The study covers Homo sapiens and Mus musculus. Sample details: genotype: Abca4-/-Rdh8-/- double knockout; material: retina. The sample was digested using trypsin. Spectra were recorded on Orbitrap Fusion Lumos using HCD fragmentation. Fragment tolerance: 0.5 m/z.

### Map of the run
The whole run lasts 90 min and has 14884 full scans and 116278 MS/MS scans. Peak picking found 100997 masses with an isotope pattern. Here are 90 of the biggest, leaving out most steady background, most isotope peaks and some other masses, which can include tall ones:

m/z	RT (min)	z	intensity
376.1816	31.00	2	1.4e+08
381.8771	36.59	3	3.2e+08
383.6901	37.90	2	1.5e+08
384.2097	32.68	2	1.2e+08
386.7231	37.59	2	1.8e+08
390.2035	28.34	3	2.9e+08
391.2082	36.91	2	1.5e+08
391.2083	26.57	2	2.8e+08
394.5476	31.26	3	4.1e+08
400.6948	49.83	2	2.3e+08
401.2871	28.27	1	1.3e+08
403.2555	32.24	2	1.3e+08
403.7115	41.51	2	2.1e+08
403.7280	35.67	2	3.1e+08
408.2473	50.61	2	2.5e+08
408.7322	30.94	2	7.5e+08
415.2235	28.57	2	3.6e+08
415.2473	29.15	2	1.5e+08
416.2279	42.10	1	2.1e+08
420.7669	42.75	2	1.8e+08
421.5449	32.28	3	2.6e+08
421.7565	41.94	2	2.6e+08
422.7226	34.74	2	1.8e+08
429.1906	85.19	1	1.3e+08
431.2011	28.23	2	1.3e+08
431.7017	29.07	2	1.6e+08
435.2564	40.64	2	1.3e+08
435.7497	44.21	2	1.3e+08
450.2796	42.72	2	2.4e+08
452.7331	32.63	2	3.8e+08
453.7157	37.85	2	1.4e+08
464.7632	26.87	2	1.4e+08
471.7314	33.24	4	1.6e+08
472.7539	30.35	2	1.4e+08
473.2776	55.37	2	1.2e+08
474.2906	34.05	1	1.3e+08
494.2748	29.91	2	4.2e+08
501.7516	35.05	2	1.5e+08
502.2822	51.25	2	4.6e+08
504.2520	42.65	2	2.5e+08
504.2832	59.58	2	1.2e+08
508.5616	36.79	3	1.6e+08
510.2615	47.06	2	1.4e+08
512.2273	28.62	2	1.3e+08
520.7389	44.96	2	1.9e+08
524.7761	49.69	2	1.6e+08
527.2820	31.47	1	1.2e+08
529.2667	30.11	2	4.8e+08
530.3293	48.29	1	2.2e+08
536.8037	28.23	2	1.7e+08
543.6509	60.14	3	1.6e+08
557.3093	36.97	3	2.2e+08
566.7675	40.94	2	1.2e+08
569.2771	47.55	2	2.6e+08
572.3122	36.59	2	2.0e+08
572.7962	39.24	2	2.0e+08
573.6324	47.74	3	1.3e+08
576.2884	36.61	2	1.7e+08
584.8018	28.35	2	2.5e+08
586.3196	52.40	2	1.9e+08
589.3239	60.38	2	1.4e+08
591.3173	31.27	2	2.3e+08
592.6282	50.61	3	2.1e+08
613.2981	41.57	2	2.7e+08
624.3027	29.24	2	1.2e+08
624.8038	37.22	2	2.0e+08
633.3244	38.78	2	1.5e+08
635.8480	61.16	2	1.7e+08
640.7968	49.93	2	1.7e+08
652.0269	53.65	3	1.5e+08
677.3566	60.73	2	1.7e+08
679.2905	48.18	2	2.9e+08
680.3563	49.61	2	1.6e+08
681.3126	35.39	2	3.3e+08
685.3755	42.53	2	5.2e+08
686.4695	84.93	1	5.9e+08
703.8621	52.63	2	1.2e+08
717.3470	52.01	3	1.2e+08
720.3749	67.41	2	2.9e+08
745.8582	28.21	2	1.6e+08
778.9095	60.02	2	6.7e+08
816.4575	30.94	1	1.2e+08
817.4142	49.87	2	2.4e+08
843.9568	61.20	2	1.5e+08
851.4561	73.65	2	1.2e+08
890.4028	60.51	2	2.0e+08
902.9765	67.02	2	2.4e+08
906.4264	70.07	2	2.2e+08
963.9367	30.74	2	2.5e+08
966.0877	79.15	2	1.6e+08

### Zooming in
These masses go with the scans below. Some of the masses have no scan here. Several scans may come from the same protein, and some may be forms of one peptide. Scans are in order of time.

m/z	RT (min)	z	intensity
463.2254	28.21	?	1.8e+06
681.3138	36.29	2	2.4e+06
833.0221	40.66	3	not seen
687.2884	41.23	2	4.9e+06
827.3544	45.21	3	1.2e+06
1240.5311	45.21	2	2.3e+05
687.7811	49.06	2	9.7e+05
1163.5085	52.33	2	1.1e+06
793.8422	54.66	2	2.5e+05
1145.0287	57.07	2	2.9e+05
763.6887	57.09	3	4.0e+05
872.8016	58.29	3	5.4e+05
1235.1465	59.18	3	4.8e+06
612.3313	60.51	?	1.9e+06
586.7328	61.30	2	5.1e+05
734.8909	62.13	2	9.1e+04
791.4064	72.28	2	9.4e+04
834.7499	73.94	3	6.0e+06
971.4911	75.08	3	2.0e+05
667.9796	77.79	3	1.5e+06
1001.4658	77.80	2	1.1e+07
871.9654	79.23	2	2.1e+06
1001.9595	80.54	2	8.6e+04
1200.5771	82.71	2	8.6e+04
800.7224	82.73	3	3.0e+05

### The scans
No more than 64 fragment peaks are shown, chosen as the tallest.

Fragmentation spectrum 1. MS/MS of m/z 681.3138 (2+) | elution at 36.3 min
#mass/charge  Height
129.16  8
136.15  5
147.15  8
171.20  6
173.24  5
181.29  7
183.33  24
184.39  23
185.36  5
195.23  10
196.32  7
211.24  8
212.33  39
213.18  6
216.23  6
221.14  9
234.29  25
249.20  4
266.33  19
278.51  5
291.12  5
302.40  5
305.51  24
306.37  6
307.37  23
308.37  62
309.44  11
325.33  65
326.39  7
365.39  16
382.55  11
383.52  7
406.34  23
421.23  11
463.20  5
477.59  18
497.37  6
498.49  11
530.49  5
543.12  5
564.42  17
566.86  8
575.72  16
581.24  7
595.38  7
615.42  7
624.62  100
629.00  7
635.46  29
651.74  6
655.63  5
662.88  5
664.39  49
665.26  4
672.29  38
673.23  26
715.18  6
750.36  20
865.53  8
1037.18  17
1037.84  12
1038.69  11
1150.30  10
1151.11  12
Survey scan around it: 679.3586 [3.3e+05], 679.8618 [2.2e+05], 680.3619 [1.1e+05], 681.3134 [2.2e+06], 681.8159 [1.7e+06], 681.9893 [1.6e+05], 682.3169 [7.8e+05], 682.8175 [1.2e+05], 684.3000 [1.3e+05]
Assignments:
- 624.62: y13(2+)
- 325.33: b3
- 308.37: b3-17
- 212.33: b2
- 672.29: parent-18(2+)
- 635.46: y7
- 234.29: y2
- 305.51: y3
- 406.34: y4
- 307.37: b3-18
- 750.36: y8
- 477.59: y5
- 564.42: y6
- 365.39: b4-17
- 382.55: b4
- 195.23: b2-17
- 147.15: y1
- 129.16: y1-18
- 865.53: y9
- 595.38: b6-17
- 216.23: y2-18
- 497.37: b5
Candidate sequences:
* NPLGDDDASATASK (confidence 0.99)

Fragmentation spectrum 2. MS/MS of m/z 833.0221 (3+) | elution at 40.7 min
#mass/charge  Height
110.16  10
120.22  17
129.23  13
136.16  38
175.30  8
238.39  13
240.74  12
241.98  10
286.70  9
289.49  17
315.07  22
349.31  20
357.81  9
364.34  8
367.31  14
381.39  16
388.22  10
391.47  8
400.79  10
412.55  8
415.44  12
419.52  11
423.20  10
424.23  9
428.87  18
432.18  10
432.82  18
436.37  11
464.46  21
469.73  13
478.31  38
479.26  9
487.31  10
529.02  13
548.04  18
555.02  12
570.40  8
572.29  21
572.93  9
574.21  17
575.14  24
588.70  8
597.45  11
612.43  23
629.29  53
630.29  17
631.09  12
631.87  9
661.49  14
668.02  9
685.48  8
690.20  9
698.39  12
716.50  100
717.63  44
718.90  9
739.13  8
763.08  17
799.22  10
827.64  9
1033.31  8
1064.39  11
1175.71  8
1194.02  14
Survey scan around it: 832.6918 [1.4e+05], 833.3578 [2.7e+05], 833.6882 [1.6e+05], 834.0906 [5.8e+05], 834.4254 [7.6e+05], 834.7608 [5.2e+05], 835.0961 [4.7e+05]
Assignments:
- 716.50: y7
- 629.29: y6
- 717.63: y7 isotope
- 478.31: b4
- 136.16: imm(Y)
- 612.43: y6-17
- 572.29: y5
- 428.87: b8(2+)
- 630.29: y6 isotope
- 289.49: y2
- 120.22: imm(F)
- 381.39: b3
- 661.49: y13(2+)
- 238.39: y4(2+)
- 698.39: y7-18
- 1064.39: y11
- 597.45: y12(2+)
- 110.16: imm(H)
- 479.26: b4 isotope
- 690.20: y14(2+)
- 175.30: y1
Candidate sequences:
* QDHPSSM(+15.99)GVYGQESGGFSGPGENR isolated at M+1 (confidence 0.85)
* other (confidence 0.15)

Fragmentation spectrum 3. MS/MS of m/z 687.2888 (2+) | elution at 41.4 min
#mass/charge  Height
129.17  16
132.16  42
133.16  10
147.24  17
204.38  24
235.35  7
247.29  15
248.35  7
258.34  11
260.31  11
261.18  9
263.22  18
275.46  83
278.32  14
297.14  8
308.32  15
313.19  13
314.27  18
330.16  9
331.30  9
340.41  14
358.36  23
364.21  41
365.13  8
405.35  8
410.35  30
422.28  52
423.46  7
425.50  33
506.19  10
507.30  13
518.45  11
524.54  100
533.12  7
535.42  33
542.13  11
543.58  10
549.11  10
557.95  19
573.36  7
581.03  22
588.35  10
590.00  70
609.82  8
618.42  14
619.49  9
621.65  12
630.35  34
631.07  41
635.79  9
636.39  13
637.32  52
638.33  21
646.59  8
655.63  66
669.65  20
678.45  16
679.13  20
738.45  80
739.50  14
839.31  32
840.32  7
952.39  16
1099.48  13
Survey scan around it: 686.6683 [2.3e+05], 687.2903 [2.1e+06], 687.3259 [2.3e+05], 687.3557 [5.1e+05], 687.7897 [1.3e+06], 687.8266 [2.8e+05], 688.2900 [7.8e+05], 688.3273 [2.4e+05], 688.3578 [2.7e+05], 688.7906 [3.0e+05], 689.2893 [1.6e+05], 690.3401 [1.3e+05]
Assignments:
- 524.54: y4
- 275.46: b2
- 738.45: y6
- 637.32: y5
- 422.28: b3
- 364.21: y3
- 630.35: y10(2+)
- 535.42: b4
- 839.31: y7
- 204.38: y2
- 638.33: y5 isotope
- 147.24: y1
- 678.45: parent-18(2+)
- 952.39: y8
- 129.17: y1-18
- 247.29: a2
- 618.42: b5-18
- 739.50: y6 isotope
- 1099.48: y9
- 507.30: a4 or y4-17
- 636.39: b5
- 518.45: b4-17
- 258.34: b2-17
- 365.13: y3 isotope
- 405.35: b3-17
- 423.46: b3 isotope
- 840.32: y7 isotope
Candidate sequences:
* NC(+57.02)M(+15.99)LTTLC(+57.02)C(+57.02)GK (confidence 0.65)
* NC(+57.02)M(+15.99)LTTIC(+57.02)C(+57.02)GK (confidence 0.35)

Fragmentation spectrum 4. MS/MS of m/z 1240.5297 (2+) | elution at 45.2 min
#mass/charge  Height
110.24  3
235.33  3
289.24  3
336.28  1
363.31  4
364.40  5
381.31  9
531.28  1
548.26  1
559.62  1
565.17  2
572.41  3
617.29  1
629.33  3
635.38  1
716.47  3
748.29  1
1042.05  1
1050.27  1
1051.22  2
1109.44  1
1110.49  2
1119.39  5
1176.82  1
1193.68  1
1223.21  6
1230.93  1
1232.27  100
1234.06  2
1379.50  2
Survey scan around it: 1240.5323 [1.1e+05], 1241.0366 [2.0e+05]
Assignments:
- 381.31: b3
- 364.40: b3-17
- 1119.39: y22(2+)
- 363.31: b3-18
- 289.24: y2
- 572.41: y5
- 110.24: imm(H)
- 629.33: y6
- 716.47: y7
- 635.38: b6-17
Candidate sequences:
* QDHPSSMGVYGQESGGFSGPGENR (confidence 0.90)

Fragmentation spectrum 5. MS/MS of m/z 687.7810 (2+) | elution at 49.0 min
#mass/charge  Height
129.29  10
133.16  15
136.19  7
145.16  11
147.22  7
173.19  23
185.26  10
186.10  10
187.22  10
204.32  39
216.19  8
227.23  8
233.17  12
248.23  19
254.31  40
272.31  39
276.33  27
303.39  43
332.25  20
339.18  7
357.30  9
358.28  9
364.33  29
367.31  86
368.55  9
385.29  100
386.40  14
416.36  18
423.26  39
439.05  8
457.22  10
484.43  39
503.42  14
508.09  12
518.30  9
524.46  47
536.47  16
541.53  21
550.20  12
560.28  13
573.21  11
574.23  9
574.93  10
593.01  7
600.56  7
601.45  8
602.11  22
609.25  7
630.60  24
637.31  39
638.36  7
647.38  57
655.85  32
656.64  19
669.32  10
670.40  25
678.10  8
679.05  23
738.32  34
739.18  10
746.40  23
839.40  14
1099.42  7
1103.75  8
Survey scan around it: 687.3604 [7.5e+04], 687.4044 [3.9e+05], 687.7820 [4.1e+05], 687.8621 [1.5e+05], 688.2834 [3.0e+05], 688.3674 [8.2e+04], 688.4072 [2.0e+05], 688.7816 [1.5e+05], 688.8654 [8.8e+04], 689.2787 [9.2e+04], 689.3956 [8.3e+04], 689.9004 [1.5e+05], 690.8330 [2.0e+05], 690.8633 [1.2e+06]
Assignments:
- 524.46: y4
- 204.32: y2
- 637.31: y5 or b5
- 423.26: b3
- 738.32: y6
- 364.33: y3
- 276.33: b2
- 630.60: y10(2+)
- 679.05: parent-18(2+)
- 248.23: a2
- 536.47: b4
- 839.40: y7
- 739.18: y6 isotope
- 129.29: y1-18
- 518.30: b4-18
- 1099.42: y9
- 609.25: a5
- 147.22: y1
Candidate sequences:
* N(+0.98)C(+57.02)M(+15.99)LTTLC(+57.02)C(+57.02)GK (confidence 0.70)
* N(+0.98)C(+57.02)M(+15.99)LTTIC(+57.02)C(+57.02)GK (confidence 0.25)

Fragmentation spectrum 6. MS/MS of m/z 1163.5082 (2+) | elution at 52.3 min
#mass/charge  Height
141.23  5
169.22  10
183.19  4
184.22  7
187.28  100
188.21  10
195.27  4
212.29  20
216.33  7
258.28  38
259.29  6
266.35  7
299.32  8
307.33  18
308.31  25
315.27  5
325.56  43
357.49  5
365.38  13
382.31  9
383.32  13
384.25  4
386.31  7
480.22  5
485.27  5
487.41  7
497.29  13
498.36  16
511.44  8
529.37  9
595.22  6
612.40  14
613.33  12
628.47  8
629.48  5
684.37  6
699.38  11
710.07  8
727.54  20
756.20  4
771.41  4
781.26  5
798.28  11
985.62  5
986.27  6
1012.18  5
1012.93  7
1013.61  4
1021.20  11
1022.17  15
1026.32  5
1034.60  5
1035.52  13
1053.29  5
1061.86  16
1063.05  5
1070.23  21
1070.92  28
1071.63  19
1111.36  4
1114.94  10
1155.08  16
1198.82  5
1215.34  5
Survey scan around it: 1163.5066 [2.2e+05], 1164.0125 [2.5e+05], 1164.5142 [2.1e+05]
Assignments:
- 187.28: y2
- 325.56: b3
- 258.28: y3
- 308.31: b3-17
- 1070.23: b22-98(2+)
- 727.54: b7
- 212.29: b2
- 307.33: b3-18
- 612.40: b6
- 497.29: b5
- 365.38: b4-17
- 699.38: a7
- 798.28: b8
- 169.22: y2-18
- 1114.94: parent-98(2+)
- 382.31: b4
- 184.22: a2
- 595.22: b6-17
- 781.26: b8-17
- 485.27: y5
- 357.49: y4
- 480.22: b5-17
- 1013.61: y10-98
- 195.27: b2-17
Candidate sequences:
* NPLGDDDASATASKTETS(+79.97)QVAPA (confidence 0.50)
* NPLGDDDASATASKT(+79.97)ETSQVAPA (confidence 0.20)
* NPLGDDDASATASKTET(+79.97)SQVAPA (confidence 0.15)
* NPLGDDDASATAS(+79.97)KTETSQVAPA (confidence 0.15)

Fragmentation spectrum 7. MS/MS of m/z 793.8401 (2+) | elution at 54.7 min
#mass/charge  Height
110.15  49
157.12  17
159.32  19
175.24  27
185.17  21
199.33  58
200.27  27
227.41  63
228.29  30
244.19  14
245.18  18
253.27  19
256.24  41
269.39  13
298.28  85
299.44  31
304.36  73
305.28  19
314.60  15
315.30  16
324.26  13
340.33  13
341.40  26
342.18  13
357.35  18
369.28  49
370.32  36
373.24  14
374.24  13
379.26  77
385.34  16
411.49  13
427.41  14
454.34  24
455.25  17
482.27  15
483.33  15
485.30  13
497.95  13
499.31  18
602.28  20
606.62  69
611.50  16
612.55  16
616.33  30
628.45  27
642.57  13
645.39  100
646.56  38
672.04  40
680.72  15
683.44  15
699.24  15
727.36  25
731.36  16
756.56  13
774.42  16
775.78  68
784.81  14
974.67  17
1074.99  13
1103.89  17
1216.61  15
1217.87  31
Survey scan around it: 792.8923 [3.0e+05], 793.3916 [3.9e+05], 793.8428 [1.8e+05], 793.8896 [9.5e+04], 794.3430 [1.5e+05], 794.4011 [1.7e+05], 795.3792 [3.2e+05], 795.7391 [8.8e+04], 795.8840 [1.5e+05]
Assignments:
- 606.62: y10(2+)
- 110.15: imm(H)
- 672.04: y11(2+)
- 616.33: y5
- 175.24: y1
- 628.45: b5
- 727.36: b6
- 357.35: y3-17 or y6-18(2+)
- 245.18: b2
- 157.12: y1-18
- 731.36: y6
- 784.81: parent-18(2+)
- 485.30: a4
Candidate sequences:
* DEMHDVEDELAQR (confidence 0.99)

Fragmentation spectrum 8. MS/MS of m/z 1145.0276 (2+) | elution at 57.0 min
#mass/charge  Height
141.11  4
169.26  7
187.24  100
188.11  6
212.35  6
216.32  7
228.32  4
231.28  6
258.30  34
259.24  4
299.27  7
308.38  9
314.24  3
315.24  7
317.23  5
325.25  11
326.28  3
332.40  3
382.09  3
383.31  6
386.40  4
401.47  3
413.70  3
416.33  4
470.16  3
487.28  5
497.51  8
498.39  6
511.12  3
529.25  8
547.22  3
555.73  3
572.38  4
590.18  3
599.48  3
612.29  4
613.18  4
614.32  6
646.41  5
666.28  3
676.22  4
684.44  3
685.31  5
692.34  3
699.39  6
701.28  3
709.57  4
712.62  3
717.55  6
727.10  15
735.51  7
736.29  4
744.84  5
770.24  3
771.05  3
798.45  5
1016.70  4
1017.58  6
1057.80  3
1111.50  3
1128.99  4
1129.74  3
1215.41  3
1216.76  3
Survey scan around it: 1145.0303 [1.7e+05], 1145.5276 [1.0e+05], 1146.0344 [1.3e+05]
Assignments:
- 187.24: y2
- 258.30: y3
- 325.25: b3
- 308.38: b3-17
- 169.26: y2-18
- 212.35: b2
- 699.39: a7
- 798.45: b8
- 612.29: b6
- 572.38: y6
- 1111.50: b12-17
Candidate sequences:
* NPLGDDDASATASK(+43.01)TETSQVAPA (confidence 0.90)

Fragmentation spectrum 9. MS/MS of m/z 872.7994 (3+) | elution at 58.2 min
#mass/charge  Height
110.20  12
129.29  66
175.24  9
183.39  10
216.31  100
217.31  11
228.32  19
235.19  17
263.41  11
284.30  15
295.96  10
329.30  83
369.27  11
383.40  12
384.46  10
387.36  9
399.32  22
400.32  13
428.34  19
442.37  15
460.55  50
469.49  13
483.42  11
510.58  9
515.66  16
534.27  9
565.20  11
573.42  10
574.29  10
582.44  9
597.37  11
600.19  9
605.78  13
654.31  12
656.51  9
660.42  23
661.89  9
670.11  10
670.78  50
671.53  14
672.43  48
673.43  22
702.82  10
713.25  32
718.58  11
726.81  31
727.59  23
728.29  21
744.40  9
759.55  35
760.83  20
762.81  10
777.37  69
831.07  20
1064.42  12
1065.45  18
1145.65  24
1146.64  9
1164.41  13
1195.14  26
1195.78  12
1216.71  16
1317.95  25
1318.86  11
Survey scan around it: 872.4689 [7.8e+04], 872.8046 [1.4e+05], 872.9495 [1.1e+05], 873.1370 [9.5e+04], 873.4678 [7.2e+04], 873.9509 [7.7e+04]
Assignments:
- 329.30: b3
- 777.37: b14(2+) or b22(3+)
- 460.55: y4
- 670.78: b12(2+)
- 672.43: y6
- 759.55: y7
- 1195.14: y22(2+)
- 1145.65: y11-18
- 399.32: b4-17
- 673.43: y6 isotope
- 228.32: b2
- 442.37: y4-18
- 110.20: imm(H)
- 718.58: b13-18(2+)
- 175.24: y1
- 1146.64: y11-18 isotope
- 582.44: y11(2+)
Candidate sequences:
* KVTSVVFHPSQ(+0.98)ELVFSASPDATIR (confidence 0.30)
* KVTSVVFHPSQELVFSASPDATIR isolated at M+1 (confidence 0.10)
* other (confidence 0.60)

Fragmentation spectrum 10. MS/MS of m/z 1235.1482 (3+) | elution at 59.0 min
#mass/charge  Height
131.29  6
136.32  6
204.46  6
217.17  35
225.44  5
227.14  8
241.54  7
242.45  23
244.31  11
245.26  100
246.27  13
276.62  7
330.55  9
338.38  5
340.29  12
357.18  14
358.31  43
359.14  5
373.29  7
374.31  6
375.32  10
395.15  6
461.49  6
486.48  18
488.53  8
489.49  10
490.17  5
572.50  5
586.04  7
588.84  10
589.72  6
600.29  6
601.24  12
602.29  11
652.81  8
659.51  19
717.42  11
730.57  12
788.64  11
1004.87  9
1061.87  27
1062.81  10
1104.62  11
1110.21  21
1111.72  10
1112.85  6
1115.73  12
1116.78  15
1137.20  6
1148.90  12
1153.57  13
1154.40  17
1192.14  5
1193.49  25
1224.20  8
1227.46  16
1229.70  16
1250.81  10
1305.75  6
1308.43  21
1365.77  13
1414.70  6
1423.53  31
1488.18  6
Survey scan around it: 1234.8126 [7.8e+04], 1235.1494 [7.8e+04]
Assignments:
- 245.26: b2
- 358.31: b3
- 217.17: a2
- 1061.87: y18(2+)
- 659.51: y6
- 486.48: b4
- 730.57: b6
- 340.29: b3-18
- 601.24: b5
- 788.64: y7
- 717.42: y12(2+)
- 489.49: y4
- 330.55: y6(2+)
- 227.14: b2-18
- 652.81: y11(2+)
- 136.32: imm(Y)
- 395.15: y7(2+)
- 359.14: b3 isotope
Candidate sequences:
* DEIQDEEDDDDYVDEGEEEEEEEEEGLRGEK isolated at M+1 (confidence 0.35)
* other (confidence 0.65)

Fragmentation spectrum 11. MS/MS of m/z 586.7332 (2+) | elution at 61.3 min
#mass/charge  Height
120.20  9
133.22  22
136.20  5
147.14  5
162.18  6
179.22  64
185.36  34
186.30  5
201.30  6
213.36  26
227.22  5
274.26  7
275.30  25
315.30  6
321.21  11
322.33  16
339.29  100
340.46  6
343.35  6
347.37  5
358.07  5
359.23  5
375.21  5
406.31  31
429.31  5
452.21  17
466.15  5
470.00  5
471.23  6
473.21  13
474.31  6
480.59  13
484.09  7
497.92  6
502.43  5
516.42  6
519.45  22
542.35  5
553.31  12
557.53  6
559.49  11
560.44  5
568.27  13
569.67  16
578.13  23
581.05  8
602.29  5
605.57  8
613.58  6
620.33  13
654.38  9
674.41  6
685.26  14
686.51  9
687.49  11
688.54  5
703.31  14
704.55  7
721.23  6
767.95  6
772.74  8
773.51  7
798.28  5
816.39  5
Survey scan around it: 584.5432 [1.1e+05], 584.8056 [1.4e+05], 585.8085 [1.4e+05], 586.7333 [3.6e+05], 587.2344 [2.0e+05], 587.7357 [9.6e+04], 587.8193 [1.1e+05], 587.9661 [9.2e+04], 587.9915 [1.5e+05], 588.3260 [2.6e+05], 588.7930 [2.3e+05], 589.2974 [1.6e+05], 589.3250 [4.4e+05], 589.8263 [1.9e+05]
Assignments:
- 339.29: y2
- 179.22: y1
- 406.31: b3
- 275.30: b2
- 578.13: parent-18(2+)
- 519.45: b4
- 452.21: y3
- 703.31: b6-18
- 620.33: b5
- 553.31: y4
- 321.21: y2-18
- 654.38: y5
- 502.43: b4-17
Candidate sequences:
* NC(+57.02)MLTTLC(+57.02)C(+57.02) (confidence 0.70)
* NC(+57.02)MLTTIC(+57.02)C(+57.02) (confidence 0.25)

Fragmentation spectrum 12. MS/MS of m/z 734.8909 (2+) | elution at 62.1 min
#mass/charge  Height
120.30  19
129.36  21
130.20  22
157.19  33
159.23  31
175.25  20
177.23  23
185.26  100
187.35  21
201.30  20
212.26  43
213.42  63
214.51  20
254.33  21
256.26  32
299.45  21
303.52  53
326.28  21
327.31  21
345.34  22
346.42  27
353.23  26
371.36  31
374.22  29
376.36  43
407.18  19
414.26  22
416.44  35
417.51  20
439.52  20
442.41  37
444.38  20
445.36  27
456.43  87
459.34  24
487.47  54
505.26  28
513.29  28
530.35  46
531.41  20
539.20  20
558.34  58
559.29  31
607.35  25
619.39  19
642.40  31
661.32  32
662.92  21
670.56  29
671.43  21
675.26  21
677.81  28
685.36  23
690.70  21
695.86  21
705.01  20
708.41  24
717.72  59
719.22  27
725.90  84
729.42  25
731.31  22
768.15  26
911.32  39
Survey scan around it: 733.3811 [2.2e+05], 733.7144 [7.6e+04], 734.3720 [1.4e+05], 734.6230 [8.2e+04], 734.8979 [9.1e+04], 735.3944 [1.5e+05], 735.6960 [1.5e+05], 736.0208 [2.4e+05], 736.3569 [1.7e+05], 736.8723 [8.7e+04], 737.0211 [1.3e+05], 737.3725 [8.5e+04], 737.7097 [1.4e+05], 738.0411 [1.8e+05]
Assignments:
- 185.26: b2
- 456.43: y8(2+)
- 725.90: parent-18(2+)
- 717.72: y6
- 558.34: b6
- 487.47: b5
- 911.32: y8
- 416.44: b4
- 157.19: a2
- 256.26: b3
- 159.23: imm(W)
- 505.26: y4
- 459.34: a5
- 175.25: y1
Candidate sequences:
* ALAC(+57.02)AAPPLVGWSR (confidence 0.99)

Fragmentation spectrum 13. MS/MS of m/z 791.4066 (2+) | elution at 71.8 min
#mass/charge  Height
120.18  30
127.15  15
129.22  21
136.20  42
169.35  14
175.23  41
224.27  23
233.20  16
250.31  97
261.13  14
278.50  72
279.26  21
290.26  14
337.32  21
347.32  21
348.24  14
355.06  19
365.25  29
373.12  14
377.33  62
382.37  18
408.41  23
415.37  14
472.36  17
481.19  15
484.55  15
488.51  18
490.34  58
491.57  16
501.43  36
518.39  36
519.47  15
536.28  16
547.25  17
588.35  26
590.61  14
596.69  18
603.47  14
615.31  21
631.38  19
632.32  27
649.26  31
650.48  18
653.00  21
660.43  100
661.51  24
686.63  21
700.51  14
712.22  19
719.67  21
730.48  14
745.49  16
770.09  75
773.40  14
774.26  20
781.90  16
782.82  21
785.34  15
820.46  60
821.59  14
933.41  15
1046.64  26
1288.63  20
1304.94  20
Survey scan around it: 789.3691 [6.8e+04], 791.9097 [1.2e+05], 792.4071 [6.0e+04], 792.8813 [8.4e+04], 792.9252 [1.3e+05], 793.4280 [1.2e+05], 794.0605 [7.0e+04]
Assignments:
- 660.43: y6
- 250.31: a2
- 377.33: y3
- 820.46: y7
- 490.34: y4
- 136.20: imm(Y)
- 175.23: y1
- 518.39: b4-18
- 649.26: b5
- 365.25: b3
- 632.32: b5-17
- 1046.64: y9
- 661.51: y6 isotope
- 653.00: y11(2+)
- 337.32: a3
- 631.38: b5-18
- 472.36: y4-18
- 536.28: b4
- 745.49: b6-17
- 933.41: y8
- 519.47: b4-18 isotope
- 290.26: y2
- 603.47: y5
- 821.59: y7 isotope
- 261.13: b2-17
Candidate sequences:
* NYSK(+43.01)LLC(+57.02)GLLSDR (confidence 0.90)

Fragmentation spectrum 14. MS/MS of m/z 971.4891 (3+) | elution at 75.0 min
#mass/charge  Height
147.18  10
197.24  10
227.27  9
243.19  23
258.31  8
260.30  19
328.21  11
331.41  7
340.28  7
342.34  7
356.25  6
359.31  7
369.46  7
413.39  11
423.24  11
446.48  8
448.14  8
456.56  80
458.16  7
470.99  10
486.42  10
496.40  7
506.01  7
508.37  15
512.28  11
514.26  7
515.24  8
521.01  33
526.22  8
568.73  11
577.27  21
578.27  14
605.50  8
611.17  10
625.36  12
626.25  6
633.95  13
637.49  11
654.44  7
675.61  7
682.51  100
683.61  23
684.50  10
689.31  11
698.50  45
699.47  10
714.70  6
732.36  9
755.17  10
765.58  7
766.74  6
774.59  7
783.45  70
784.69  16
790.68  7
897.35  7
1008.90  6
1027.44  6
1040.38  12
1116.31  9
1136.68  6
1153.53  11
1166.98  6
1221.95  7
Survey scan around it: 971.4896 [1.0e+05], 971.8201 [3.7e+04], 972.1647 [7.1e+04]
Assignments:
- 682.51: y6
- 456.56: y4
- 783.45: y7 or b6
- 698.50: b11(2+)
- 521.01: b8(2+)
- 243.19: y2-17
- 683.61: y6 isotope
- 577.27: b9(2+)
- 260.30: y2
- 508.37: b4-18
- 633.95: b10(2+)
- 1040.38: b8
- 413.39: b3
- 637.49: b5-17
- 1153.53: b9
- 147.18: y1
- 755.17: b12(2+)
- 526.22: b4
- 654.44: b5
- 359.31: y3
- 1136.68: b9-17
Candidate sequences:
* QHFIQEEQILEIDC(+57.02)TMLTPEPVLK isolated at M+1 (confidence 0.85)
* other (confidence 0.15)

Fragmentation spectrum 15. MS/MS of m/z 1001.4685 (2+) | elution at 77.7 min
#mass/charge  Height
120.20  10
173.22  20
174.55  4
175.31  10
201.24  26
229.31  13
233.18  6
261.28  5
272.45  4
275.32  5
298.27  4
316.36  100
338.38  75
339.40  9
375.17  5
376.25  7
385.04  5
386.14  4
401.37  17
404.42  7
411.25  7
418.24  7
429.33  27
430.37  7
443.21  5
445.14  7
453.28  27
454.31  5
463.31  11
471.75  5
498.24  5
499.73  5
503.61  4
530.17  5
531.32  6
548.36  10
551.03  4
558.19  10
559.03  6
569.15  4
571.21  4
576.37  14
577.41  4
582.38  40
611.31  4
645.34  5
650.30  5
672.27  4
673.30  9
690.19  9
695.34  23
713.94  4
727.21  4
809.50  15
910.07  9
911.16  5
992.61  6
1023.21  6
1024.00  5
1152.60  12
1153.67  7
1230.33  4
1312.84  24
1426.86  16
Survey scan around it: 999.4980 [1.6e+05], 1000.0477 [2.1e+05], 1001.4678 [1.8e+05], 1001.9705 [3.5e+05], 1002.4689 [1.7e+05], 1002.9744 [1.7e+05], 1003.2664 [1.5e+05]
Assignments:
- 316.36: b3
- 338.38: y2
- 582.38: y4
- 429.33: b4
- 453.28: y3
- 201.24: b2
- 1312.84: y10
- 695.34: y5
- 173.22: a2
- 401.37: a4
- 1426.86: y11
- 809.50: y6
- 576.37: b5
- 1152.60: y9
- 175.31: y1
- 548.36: a5
- 120.20: imm(F)
- 558.19: b5-18
- 690.19: b6
- 673.30: b6-17
- 430.37: b4 isotope
- 411.25: b4-18
- 1153.67: y9 isotope
- 992.61: parent-18(2+)
- 454.31: y3 isotope
- 577.41: b5 isotope
- 713.94: y11(2+)
- 298.27: b3-18
Candidate sequences:
* SLDLFNC(+57.02)EITNLEDYR (confidence 0.99)

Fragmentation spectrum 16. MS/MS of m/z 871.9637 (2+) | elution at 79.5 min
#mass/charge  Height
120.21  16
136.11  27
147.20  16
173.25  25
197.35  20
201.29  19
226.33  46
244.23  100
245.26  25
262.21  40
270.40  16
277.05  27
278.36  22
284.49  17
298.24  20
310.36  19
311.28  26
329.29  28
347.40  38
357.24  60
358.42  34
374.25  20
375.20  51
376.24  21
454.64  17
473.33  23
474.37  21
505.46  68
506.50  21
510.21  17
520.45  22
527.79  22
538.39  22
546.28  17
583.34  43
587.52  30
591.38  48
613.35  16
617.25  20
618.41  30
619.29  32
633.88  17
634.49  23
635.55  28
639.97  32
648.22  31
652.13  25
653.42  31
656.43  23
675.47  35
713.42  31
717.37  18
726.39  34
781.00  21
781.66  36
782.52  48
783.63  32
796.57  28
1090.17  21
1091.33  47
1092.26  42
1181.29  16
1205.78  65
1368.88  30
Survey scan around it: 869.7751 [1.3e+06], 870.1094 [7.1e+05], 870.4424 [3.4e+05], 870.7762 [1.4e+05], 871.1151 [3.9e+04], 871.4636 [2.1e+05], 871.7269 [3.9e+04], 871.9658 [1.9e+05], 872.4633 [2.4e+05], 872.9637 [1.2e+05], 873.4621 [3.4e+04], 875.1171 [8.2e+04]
Assignments:
- 505.46: y4
- 1205.78: y10
- 357.24: b4-18
- 375.20: b4
- 262.21: b3
- 781.66: y6
- 653.42: b6
- 618.41: y5
- 1368.88: y11
- 635.55: b6-18
- 136.11: imm(Y)
- 520.45: b5-18
- 538.39: b5
- 506.50: y4 isotope
- 374.25: y3
- 546.28: y9(2+)
- 147.20: y1 or a2
Candidate sequences:
* SSSIYN(+0.98)PVIYIMLNK (confidence 0.20)
* SSSIYNPVIYIMLNK isolated at M+1 (confidence 0.20)
* other (confidence 0.60)

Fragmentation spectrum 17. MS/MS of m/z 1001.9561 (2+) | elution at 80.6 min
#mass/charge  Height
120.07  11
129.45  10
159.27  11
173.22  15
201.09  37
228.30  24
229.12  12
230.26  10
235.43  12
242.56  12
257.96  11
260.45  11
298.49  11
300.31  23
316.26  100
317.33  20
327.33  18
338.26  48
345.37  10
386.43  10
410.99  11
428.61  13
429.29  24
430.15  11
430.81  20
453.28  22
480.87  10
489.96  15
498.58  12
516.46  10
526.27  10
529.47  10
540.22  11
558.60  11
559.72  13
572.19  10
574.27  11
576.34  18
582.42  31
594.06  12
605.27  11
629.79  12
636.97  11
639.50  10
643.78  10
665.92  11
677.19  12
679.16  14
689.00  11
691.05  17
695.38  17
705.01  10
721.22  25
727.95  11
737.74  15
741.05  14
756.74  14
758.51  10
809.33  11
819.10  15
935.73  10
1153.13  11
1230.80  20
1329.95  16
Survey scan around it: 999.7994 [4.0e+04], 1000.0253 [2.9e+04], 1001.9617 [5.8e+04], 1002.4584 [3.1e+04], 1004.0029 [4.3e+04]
Compared with scan 15, the neutral mass is about 0.98 Da heavier. Shared peaks include that scan's b3, b4, b5, y2, y3, y4, y5 and y6.
Assignments:
- 316.26: b3
- 338.26: y2
- 201.09: b2
- 582.42: y4
- 429.29: b4
- 453.28: y3
- 576.34: b5
- 695.38: y5
- 173.22: a2
- 120.07: imm(F)
- 809.33: y6
Candidate sequences:
* SLDLFN(+0.98)C(+57.02)EITNLEDYR (confidence 0.60)
* SLDLFNC(+57.02)EITN(+0.98)LEDYR (confidence 0.25)

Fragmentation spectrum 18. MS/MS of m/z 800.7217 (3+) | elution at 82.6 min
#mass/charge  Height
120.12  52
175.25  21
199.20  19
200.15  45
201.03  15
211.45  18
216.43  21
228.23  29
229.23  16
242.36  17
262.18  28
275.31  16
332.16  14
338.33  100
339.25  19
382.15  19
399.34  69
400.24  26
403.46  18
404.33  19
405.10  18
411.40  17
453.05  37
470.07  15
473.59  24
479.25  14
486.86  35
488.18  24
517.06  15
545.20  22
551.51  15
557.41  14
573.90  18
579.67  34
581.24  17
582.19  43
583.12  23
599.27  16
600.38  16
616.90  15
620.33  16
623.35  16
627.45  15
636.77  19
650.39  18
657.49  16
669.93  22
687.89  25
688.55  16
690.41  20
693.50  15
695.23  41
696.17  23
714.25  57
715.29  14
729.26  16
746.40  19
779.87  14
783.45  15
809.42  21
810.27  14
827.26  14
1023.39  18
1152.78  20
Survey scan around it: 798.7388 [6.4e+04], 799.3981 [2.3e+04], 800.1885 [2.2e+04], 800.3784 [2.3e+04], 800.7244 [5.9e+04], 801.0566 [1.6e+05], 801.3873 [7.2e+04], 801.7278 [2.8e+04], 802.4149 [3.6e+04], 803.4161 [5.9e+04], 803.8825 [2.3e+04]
Compared with scan 15, this peptide measures about 398.22 Da heavier. Shared peaks include scan 15's y1, y2, y3, y4, y5, y6 and y9. Shifted by that mass: that scan's b2 to 599.27 (b5 here).
Assignments:
- 338.33: y2
- 399.34: b3
- 714.25: y11(2+) or b6
- 120.12: imm(F)
- 200.15: a2 or b3(2+)
- 582.19: y4
- 695.23: y5
- 453.05: y3
- 228.23: b2
- 400.24: b3 isotope
- 696.17: y5 isotope
- 545.20: b9(2+)
- 809.42: y6
- 175.25: y1
- 1152.78: y9
- 1023.39: y8 or b17-18(2+)
- 599.27: b5
- 810.27: y6 isotope
Candidate sequences:
* NLK(+43.01)SLDLFNC(+57.02)EITNLEDYR (confidence 0.90)

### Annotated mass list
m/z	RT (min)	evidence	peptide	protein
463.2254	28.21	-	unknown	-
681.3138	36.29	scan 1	NPLGDDDASATASK	Rho
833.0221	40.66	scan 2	QDHPSSM(+15.99)GVYGQESGGFSGPGENR isolated at M+1	Ewsr1
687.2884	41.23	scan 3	NC(+57.02)M(+15.99)LTTLC(+57.02)C(+57.02)GK (I or L uncertain)	Rho
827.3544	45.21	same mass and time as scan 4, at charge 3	QDHPSSMGVYGQESGGFSGPGENR	Ewsr1
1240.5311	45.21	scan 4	QDHPSSMGVYGQESGGFSGPGENR	Ewsr1
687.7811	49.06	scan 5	N(+0.98)C(+57.02)M(+15.99)LTTLC(+57.02)C(+57.02)GK (I or L uncertain)	Rho
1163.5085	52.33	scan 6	NPLGDDDASATASKTETS(+79.97)QVAPA (site uncertain)	Rho
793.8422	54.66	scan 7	DEMHDVEDELAQR	Add3
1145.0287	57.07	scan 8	NPLGDDDASATASK(+43.01)TETSQVAPA	Rho
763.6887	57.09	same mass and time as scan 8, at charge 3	NPLGDDDASATASK(+43.01)TETSQVAPA	Rho
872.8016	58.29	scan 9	KVTSVVFHPSQ(+0.98)ELVFSASPDATIR (only a guess)	Prpf19, if the peptide is right
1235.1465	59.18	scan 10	DEIQDEEDDDDYVDEGEEEEEEEEEGLRGEK isolated at M+1 (only a guess)	Anp32e, if the peptide is right
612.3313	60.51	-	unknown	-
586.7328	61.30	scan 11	NC(+57.02)MLTTLC(+57.02)C(+57.02) (I or L uncertain)	Rho
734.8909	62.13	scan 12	ALAC(+57.02)AAPPLVGWSR	Rho
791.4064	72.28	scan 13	NYSK(+43.01)LLC(+57.02)GLLSDR	Mif
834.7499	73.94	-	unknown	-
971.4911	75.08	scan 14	QHFIQEEQILEIDC(+57.02)TMLTPEPVLK isolated at M+1	Gars1
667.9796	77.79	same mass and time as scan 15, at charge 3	SLDLFNC(+57.02)EITNLEDYR	Anp32e
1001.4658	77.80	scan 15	SLDLFNC(+57.02)EITNLEDYR	Anp32e
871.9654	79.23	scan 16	SSSIYN(+0.98)PVIYIMLNK (only a guess)	Rho, if the peptide is right
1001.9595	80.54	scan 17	SLDLFN(+0.98)C(+57.02)EITNLEDYR (site uncertain)	Anp32e
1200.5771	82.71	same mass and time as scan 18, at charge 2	NLK(+43.01)SLDLFNC(+57.02)EITNLEDYR	Anp32e
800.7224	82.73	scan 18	NLK(+43.01)SLDLFNC(+57.02)EITNLEDYR	Anp32e

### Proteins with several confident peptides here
- Scans 1, 3, 5, 6, 8, 11 and 12: 5 peptides of Rhodopsin (Rho, P15409). These scans cover residues 164-177 and 315-348 of its 348 residues. Scan 16 may belong here too.
- Scans 15, 17 and 18: 2 peptides of Acidic leucine-rich nuclear phosphoprotein 32 family member E (Anp32e, P97822). These scans cover residues 114-132 of its 260 residues. Scan 10 may belong here too.